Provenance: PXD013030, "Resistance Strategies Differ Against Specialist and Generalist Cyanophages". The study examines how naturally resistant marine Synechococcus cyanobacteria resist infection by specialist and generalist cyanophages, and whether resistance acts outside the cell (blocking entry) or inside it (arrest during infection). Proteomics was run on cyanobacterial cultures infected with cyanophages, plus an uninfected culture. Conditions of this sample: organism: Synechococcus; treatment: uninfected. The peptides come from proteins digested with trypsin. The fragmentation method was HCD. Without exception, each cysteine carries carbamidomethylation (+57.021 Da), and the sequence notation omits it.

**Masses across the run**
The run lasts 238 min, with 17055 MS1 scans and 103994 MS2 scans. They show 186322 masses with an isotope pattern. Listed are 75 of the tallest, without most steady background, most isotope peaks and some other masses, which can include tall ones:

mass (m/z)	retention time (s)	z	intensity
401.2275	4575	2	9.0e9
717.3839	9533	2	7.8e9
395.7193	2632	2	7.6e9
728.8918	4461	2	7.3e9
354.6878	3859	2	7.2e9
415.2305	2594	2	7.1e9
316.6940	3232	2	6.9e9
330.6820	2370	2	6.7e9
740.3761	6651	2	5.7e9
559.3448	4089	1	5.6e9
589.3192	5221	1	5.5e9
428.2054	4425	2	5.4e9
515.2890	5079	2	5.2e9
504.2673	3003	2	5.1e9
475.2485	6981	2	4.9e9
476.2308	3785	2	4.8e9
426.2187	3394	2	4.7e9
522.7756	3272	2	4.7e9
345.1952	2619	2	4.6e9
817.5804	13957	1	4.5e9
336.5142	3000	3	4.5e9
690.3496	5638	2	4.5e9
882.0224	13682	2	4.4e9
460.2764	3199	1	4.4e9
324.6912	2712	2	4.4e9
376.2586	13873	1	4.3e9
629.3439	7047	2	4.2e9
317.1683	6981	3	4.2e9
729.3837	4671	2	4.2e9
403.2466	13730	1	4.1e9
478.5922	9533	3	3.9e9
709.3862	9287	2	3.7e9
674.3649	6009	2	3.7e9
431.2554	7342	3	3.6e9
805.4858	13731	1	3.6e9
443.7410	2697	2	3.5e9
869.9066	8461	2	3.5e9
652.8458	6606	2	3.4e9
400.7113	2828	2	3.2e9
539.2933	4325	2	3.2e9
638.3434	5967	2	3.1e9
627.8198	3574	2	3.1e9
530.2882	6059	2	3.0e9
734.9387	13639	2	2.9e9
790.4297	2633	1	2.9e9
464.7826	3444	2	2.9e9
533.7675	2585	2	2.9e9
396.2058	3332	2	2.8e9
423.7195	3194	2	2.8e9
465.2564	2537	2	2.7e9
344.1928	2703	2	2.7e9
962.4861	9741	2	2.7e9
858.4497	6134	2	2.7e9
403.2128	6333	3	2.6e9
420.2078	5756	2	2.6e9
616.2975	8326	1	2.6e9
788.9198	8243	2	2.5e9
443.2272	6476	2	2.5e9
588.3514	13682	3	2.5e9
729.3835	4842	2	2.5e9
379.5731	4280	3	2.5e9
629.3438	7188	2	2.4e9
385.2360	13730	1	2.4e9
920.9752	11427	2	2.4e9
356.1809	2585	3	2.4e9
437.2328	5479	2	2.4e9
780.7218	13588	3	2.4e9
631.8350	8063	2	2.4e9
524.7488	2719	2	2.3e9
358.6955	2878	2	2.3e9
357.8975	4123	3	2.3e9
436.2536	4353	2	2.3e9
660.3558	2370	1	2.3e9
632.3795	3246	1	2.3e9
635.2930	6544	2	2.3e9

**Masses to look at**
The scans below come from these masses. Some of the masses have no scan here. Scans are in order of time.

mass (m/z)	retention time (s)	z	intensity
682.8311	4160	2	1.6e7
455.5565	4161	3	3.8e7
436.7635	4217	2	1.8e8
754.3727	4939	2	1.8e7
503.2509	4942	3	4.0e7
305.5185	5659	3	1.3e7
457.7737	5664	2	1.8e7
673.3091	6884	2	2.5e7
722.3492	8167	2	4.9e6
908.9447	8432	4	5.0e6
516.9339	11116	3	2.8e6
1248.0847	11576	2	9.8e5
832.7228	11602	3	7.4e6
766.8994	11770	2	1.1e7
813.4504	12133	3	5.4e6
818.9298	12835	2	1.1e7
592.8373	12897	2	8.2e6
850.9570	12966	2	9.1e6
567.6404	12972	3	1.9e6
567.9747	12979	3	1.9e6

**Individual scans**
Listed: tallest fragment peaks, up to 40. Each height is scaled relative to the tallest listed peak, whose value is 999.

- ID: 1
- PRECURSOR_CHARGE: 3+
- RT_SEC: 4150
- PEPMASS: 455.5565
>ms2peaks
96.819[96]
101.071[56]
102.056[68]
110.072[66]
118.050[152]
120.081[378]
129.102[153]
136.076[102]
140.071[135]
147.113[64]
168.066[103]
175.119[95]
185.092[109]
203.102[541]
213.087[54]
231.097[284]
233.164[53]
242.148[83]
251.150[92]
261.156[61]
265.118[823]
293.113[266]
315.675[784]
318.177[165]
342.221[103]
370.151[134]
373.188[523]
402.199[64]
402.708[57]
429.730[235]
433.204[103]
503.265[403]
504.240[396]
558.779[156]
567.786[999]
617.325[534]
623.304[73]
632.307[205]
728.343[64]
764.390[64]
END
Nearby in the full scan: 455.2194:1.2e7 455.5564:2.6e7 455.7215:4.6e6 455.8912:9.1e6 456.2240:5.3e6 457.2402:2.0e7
Hits: {"TEEFLN(deam)GRGQGR": "98%"}
Peak annotations: 101.071 = Q immonium; 102.056 = E immonium; 120.081 = F immonium; 175.119 = y1+; 203.102 = a2+; 213.087 = b2-H2O+; 231.097 = b2+; 315.675 = y6++; 373.188 = y7++; 429.730 = y8++; 503.265 = y9++; 558.779 = y10-H2O++; 567.786 = y10++; 623.304 = y11-H2O++; 632.307 = y11++; 728.343 = y7-NH3+

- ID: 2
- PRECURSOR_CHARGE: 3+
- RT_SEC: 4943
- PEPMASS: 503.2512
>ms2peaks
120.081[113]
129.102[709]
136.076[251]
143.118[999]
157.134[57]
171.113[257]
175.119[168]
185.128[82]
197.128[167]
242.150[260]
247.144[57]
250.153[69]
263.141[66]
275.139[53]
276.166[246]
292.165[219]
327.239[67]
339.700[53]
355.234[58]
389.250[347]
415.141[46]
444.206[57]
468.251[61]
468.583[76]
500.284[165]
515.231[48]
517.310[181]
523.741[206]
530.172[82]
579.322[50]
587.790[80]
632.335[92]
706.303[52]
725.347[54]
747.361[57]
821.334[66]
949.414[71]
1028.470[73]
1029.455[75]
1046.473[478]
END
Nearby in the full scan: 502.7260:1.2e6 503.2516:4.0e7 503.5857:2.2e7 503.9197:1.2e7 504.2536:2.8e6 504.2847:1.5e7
Hits: {"GLYKPSDDDQLTR": "99%"}
Peak annotations: 136.076 = Y immonium; 143.118 = a2+; 171.113 = b2+; 175.119 = y1+; 242.150 = int. QL; 250.153 = y4-H2O++; 276.166 = y2+; 292.165 = int. YK; 389.250 = y3+; 500.284 = y4-NH3+; 515.231 = y9-NH3++; 517.310 = y4+; 523.741 = y9++; 530.172 = int. PSDDD; 587.790 = y10++; 632.335 = y5+; 747.361 = y6+; 949.414 = y8+; 1028.470 = y9-H2O+; 1029.455 = y9-NH3+; 1046.473 = y9+

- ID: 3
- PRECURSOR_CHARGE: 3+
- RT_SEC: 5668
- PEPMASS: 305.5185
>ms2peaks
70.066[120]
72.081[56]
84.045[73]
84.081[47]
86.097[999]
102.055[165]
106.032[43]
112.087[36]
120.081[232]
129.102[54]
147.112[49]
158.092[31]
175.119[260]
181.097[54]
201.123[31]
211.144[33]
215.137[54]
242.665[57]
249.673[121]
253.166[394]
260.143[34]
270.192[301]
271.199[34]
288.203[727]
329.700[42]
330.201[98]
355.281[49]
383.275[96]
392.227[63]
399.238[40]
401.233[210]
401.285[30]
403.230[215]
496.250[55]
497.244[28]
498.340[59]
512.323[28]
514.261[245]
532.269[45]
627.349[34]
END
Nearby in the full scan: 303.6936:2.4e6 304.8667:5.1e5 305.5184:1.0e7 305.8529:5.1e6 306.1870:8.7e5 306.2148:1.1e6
Hits: {"LRLEDIR": "99%"}
Peak annotations: 84.045 = E-H2O immonium; 86.097 = L/I immonium; 102.055 = E immonium; 112.087 = R-NH3 immonium; 158.092 = y1-NH3+; 175.119 = y1+; 253.166 = b2-NH3+; 270.192 = b2+; 288.203 = y2+; 355.281 = a3+; 383.275 = b3+; 392.227 = y6-H2O++; 401.233 = y6++; 403.230 = y3+; 512.323 = b4+; 514.261 = y4-H2O+; 532.269 = y4+; 627.349 = b5+

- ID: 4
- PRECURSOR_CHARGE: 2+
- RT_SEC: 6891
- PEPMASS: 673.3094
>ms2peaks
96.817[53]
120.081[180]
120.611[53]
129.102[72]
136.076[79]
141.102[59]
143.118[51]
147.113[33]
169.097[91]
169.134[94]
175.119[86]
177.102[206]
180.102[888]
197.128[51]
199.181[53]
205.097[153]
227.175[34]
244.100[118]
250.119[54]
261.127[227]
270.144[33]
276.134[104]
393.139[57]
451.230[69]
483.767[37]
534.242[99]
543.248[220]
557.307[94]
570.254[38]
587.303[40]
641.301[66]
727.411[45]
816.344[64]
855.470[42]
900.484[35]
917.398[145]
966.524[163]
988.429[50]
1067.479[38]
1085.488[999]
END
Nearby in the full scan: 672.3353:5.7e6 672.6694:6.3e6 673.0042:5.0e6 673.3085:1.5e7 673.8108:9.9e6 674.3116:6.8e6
Hits: {"LM(ox)PATSYDFER": "99%"}
Peak annotations: 120.081 = F immonium; 136.076 = Y immonium; 141.102 = int. PA-CO; 169.097 = int. PA; 175.119 = y1+; 197.128 = b2-CH4SO+; 261.127 = b2+; 270.144 = int. PAT; 451.230 = y3+; 534.242 = y9-H2O++; 543.248 = y9++; 816.344 = y6+; 917.398 = y7+; 988.429 = y8+; 1067.479 = y9-H2O+; 1085.488 = y9+

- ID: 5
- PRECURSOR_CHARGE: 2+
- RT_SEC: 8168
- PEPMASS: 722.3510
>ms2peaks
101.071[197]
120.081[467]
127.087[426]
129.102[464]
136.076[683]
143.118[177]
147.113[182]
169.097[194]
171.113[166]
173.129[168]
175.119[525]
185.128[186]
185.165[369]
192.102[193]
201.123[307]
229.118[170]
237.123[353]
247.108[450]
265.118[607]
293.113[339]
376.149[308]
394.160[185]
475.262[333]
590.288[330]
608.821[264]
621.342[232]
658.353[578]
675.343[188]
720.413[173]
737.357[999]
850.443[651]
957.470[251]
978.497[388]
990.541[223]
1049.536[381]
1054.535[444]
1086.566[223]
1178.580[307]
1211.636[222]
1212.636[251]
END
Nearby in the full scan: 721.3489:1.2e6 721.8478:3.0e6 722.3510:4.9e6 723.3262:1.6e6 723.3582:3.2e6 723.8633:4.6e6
Hits: {"YTEAQIFDVNSR via the M+1 peak": "99%"}
Peak annotations: 101.071 = Q immonium; 120.081 = F immonium; 136.076 = Y immonium; 175.119 = y1+; 237.123 = a2+; 247.108 = b2-H2O+; 265.118 = b2+; 376.149 = b3-H2O+; 394.160 = b3+; 475.262 = y4+; 590.288 = y5+; 737.357 = y6+; 850.443 = y7+; 978.497 = y8+; 1049.536 = y9+; 1178.580 = y10+

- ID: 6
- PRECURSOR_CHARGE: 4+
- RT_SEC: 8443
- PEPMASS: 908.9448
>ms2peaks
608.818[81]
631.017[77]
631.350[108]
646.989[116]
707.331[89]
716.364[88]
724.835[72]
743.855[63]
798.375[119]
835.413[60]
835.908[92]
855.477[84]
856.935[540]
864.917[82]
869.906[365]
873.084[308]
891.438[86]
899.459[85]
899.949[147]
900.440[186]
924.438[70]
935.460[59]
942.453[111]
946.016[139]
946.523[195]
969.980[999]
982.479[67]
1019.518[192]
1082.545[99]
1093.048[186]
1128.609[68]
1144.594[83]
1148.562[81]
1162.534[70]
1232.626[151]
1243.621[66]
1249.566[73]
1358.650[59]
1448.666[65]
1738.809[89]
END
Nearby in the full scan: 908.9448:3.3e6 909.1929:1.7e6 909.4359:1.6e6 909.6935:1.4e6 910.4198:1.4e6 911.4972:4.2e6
Hits: {"VVHTSTSETYGSAQFVPITEEHPQVGQSPYAASK": "60%"}
Peak annotations: 646.989 = y18+++; 707.331 = int. PITEEH; 724.835 = b14++; 798.375 = b15++; 864.917 = y16++; 924.438 = b9-H2O+; 942.453 = b9+; 969.980 = y18++; 1019.518 = y19++; 1093.048 = y20++; 1148.562 = y21-NH3++; 1162.534 = b11+; 1232.626 = y12+; 1249.566 = b12+; 1448.666 = b14+

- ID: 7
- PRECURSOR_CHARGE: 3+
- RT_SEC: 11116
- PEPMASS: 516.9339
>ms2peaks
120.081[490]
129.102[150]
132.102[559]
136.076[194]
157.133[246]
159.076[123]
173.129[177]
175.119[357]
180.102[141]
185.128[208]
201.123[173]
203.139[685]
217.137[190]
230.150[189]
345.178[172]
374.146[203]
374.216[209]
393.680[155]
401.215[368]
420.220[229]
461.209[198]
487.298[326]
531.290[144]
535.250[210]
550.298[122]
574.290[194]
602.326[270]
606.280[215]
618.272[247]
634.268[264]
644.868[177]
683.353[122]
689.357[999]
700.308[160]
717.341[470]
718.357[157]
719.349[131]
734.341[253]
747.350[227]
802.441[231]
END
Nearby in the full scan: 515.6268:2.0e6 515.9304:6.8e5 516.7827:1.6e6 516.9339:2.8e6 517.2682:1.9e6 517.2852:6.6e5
Hits: {"LM(ox)VGGCLLSDLAQR": "99%"}
Peak annotations: 175.119 = y1+; 345.178 = y6++; 374.146 = int. VGGC; 374.216 = y3+; 487.298 = y4+; 602.326 = y5+; 634.268 = b6+; 683.353 = b7-CH4SO+; 689.357 = y6+; 718.357 = y13++; 747.350 = b7+; 802.441 = y7+

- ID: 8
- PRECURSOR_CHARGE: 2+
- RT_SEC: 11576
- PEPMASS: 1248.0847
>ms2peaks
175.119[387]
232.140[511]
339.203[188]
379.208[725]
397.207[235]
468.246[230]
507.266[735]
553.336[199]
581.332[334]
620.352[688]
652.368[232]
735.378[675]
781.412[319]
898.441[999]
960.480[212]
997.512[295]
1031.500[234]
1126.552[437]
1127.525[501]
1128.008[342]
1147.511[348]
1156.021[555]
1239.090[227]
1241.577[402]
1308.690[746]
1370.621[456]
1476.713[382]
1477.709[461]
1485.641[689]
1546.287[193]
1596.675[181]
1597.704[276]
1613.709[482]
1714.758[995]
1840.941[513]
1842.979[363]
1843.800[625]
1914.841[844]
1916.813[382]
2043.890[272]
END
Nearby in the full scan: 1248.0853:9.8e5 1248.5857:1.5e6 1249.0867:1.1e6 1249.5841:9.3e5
Hits: {"AIGPLEAETQDEDEVYDLQFGR": "99%"}
Peak annotations: 175.119 = y1+; 232.140 = y2+; 339.203 = b4+; 379.208 = y3+; 397.207 = int. GPLE; 507.266 = y4+; 553.336 = a6+; 581.332 = b6+; 620.352 = y5+; 652.368 = b7+; 735.378 = y6+; 781.412 = b8+; 898.441 = y7+; 997.512 = y8+; 1126.552 = y9+; 1147.511 = y20-NH3++; 1156.021 = y20++; 1239.090 = p-H2O++; 1241.577 = y10+; 1370.621 = y11+; 1485.641 = y12+; 1596.675 = y13-NH3+; 1613.709 = y13+; 1714.758 = y14+; 1843.800 = y15+; 1914.841 = y16+; 2043.890 = y17+

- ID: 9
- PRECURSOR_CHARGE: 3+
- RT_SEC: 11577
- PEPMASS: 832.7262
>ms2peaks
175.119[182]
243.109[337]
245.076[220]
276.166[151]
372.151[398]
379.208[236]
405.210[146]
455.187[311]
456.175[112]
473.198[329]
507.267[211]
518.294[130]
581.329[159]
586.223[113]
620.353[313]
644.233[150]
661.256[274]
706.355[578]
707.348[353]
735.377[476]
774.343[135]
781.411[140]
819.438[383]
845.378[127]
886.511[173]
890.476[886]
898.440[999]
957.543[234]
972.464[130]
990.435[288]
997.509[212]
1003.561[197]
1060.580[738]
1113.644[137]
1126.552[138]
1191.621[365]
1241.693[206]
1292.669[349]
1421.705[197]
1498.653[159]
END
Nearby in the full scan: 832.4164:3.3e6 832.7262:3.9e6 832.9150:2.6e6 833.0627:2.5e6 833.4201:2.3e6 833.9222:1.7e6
Hits: {"AIGPLEAETQDEDEVYDLQFGR via the M+1 peak": "90%"}
Peak annotations: 175.119 = y1+; 379.208 = y3+; 507.267 = y4+; 581.329 = b6+; 620.353 = y5+; 735.377 = y6+; 781.411 = b8+; 898.440 = y7+; 997.509 = y8+; 1126.552 = y9+; 1498.653 = b14+

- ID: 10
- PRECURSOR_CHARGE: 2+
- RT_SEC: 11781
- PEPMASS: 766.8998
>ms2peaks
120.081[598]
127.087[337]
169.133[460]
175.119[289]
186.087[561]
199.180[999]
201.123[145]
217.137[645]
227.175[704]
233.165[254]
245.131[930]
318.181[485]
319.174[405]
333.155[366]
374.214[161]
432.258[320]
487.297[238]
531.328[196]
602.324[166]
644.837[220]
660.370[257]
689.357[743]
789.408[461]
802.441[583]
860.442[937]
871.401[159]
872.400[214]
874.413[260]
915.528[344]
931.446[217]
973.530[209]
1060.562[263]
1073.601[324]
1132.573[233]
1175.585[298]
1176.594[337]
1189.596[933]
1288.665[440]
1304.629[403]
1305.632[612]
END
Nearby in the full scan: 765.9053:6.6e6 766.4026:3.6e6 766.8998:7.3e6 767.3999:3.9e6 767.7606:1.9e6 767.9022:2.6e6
Relative to scan 7, this peptide measures about 15.99 Da lighter. The peaks in common include that scan's y1+, y3+, y4+, y5+, y6+ and y7+.
Hits: {"LMVGGCLLSDLAQR": "99%"}
Peak annotations: 175.119 = y1+; 217.137 = a2+; 245.131 = b2+; 374.214 = y3+; 487.297 = y4+; 602.324 = y5+; 644.837 = y12++; 689.357 = y6+; 802.441 = y7+; 915.528 = y8+; 1132.573 = y10+; 1189.596 = y11+; 1288.665 = y12+
Probably mixed in: LLEDSLAEEVLSGR, 2+, precursor 765.90. Ions: 227.175 = b2+; 319.174 = y3+; 432.258 = y4+; 531.328 = y5+; 660.370 = y6+; 789.408 = y7+; 860.442 = y8+; 973.530 = y9+; 1060.562 = y10+; 1175.585 = y11+; 1304.629 = y12+

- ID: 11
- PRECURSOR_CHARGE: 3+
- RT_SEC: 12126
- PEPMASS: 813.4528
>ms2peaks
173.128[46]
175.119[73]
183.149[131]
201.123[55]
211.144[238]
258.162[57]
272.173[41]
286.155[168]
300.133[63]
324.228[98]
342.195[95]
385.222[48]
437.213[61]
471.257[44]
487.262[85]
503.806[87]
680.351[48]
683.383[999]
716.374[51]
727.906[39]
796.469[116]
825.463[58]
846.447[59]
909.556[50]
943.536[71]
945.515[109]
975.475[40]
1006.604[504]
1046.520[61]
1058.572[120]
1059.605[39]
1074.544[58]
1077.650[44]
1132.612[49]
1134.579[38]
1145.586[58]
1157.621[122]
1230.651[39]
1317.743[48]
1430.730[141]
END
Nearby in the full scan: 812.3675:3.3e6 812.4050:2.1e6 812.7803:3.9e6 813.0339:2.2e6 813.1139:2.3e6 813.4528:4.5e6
Hits: {"VWVFKGEVLGDEAPLIPVGASPR via the M+2 peak": "99%"}
Peak annotations: 175.119 = y1+; 183.149 = int. PL-CO; 211.144 = int. PL; 258.162 = a2+; 272.173 = y2+; 286.155 = b2+; 324.228 = int. PLI; 342.195 = y7++; 385.222 = b3+; 487.262 = y5+; 503.806 = y10++; 680.351 = b12++; 683.383 = y7+; 796.469 = y8+; 846.447 = b7+; 909.556 = y9+; 945.515 = b8+; 1006.604 = y10+; 1077.650 = y11+; 1230.651 = b11+; 1430.730 = b13+

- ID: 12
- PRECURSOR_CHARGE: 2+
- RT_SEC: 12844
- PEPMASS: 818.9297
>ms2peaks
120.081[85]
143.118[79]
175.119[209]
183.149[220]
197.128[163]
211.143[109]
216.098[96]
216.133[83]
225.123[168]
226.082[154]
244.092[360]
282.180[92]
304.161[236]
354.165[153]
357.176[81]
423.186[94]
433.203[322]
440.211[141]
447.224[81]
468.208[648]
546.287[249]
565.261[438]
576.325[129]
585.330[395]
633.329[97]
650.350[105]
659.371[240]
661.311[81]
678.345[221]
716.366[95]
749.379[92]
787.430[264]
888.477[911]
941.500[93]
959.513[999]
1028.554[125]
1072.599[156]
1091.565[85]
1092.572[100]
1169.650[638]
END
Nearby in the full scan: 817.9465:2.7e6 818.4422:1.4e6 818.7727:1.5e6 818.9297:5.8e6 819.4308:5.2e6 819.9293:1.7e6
Hits: {"(pyro)-QLENPLATQLLEER": "99%"}
Peak annotations: 175.119 = y1+; 183.149 = int. PL-CO; 197.128 = a2+; 211.143 = int. PL; 216.098 = int. EN-CO; 225.123 = b2+; 226.082 = int. EN-H2O; 244.092 = int. EN; 282.180 = int. PLA; 304.161 = y2+; 354.165 = b3+; 357.176 = int. LEN; 433.203 = y3+; 440.211 = a4+; 468.208 = b4+; 546.287 = y4+; 565.261 = b5+; 576.325 = y10-H2O++; 585.330 = y10++; 650.350 = a6+; 659.371 = y5+; 678.345 = b6+; 749.379 = b7+; 787.430 = y6+; 888.477 = y7+; 941.500 = y8-H2O+; 959.513 = y8+; 1072.599 = y9+; 1091.565 = b10+; 1092.572 = b10+ 13C; 1169.650 = y10+

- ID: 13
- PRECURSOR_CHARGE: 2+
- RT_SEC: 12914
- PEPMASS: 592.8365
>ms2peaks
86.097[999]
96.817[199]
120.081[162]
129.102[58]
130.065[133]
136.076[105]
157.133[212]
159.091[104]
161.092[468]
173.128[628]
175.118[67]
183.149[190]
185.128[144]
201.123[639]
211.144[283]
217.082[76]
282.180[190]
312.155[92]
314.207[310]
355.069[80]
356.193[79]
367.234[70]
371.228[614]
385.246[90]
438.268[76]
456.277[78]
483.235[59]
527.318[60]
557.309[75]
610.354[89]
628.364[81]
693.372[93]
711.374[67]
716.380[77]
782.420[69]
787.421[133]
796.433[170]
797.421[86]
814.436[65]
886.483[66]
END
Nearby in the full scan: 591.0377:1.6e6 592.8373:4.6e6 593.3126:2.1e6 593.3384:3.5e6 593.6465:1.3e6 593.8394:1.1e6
Hits: {"SLLAAATWPLAA": "99%"}
Peak annotations: 86.097 = L/I immonium; 157.133 = int. LA-CO; 159.091 = W immonium; 161.092 = y2+; 173.128 = a2+; 183.149 = int. PL-CO; 185.128 = int. LA; 201.123 = b2+; 211.144 = int. PL; 282.180 = int. PLA; 314.207 = b3+; 367.234 = b4-H2O+; 371.228 = y4+; 385.246 = b4+; 438.268 = b5-H2O+; 456.277 = b5+; 527.318 = b6+; 557.309 = y5+; 610.354 = b7-H2O+; 628.364 = b7+; 711.374 = y7-H2O+; 782.420 = y8-H2O+; 796.433 = b8-H2O+; 814.436 = b8+

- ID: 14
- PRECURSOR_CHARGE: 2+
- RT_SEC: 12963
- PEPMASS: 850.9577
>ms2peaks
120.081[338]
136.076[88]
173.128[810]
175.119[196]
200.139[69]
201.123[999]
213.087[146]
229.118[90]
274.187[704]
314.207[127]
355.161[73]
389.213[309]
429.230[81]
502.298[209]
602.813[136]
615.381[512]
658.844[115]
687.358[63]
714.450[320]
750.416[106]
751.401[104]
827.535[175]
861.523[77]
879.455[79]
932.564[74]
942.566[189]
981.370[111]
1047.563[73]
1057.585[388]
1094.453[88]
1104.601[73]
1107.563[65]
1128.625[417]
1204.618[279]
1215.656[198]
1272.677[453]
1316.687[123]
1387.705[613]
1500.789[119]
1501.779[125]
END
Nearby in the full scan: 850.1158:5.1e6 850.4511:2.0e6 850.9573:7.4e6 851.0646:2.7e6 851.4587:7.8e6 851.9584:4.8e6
Hits: {"SLLDGSADDLVLLDVR": "99%"}
Peak annotations: 173.128 = a2+; 175.119 = y1+; 201.123 = b2+; 229.118 = int. LD; 274.187 = y2+; 314.207 = b3+; 389.213 = y3+; 429.230 = b4+; 502.298 = y4+; 615.381 = y5+; 714.450 = y6+; 827.535 = y7+; 942.566 = y8+; 1057.585 = y9+; 1128.625 = y10+; 1215.656 = y11+; 1272.677 = y12+; 1387.705 = y13+; 1500.789 = y14+

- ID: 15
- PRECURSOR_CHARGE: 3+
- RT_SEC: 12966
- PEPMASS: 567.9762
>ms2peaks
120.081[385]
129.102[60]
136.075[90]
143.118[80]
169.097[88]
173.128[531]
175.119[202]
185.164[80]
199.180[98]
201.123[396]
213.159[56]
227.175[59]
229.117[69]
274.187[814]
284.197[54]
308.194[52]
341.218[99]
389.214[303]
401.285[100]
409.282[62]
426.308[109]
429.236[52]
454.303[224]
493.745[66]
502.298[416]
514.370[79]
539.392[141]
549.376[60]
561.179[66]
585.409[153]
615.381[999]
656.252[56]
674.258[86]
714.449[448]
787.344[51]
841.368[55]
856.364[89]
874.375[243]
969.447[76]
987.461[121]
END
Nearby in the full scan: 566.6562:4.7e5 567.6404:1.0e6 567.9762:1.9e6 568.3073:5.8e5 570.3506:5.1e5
Hits: {"SLLDGSADDLVLLDVR via the M+1 peak": "99%"}
Peak annotations: 173.128 = a2+; 175.119 = y1+; 185.164 = int. LV-CO; 199.180 = int. LL-CO; 201.123 = b2+; 213.159 = int. LV; 227.175 = int. LL; 229.117 = int. LD; 274.187 = y2+; 308.194 = y5++; 389.214 = y3+; 429.236 = b4+; 502.298 = y4+; 615.381 = y5+; 714.449 = y6+; 856.364 = b9-H2O+; 874.375 = b9+; 969.447 = b10-H2O+; 987.461 = b10+

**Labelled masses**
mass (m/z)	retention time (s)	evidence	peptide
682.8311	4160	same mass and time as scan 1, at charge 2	TEEFLN(deam)GRGQGR
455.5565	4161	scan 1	TEEFLN(deam)GRGQGR
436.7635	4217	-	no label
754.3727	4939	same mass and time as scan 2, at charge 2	GLYKPSDDDQLTR
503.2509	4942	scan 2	GLYKPSDDDQLTR
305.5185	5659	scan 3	LRLEDIR
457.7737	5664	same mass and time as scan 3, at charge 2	LRLEDIR
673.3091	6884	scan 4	LM(ox)PATSYDFER
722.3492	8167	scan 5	YTEAQIFDVNSR via the M+1 peak
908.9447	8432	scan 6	VVHTSTSETYGSAQFVPITEEHPQVGQSPYAASK (uncertain)
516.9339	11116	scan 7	LM(ox)VGGCLLSDLAQR
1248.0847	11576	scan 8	AIGPLEAETQDEDEVYDLQFGR
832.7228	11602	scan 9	AIGPLEAETQDEDEVYDLQFGR via the M+1 peak
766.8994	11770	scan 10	LMVGGCLLSDLAQR
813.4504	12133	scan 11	VWVFKGEVLGDEAPLIPVGASPR via the M+2 peak
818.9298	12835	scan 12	(pyro)-QLENPLATQLLEER
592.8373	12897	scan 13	SLLAAATWPLAA
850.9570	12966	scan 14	SLLDGSADDLVLLDVR
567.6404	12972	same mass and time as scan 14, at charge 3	SLLDGSADDLVLLDVR
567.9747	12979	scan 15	SLLDGSADDLVLLDVR via the M+1 peak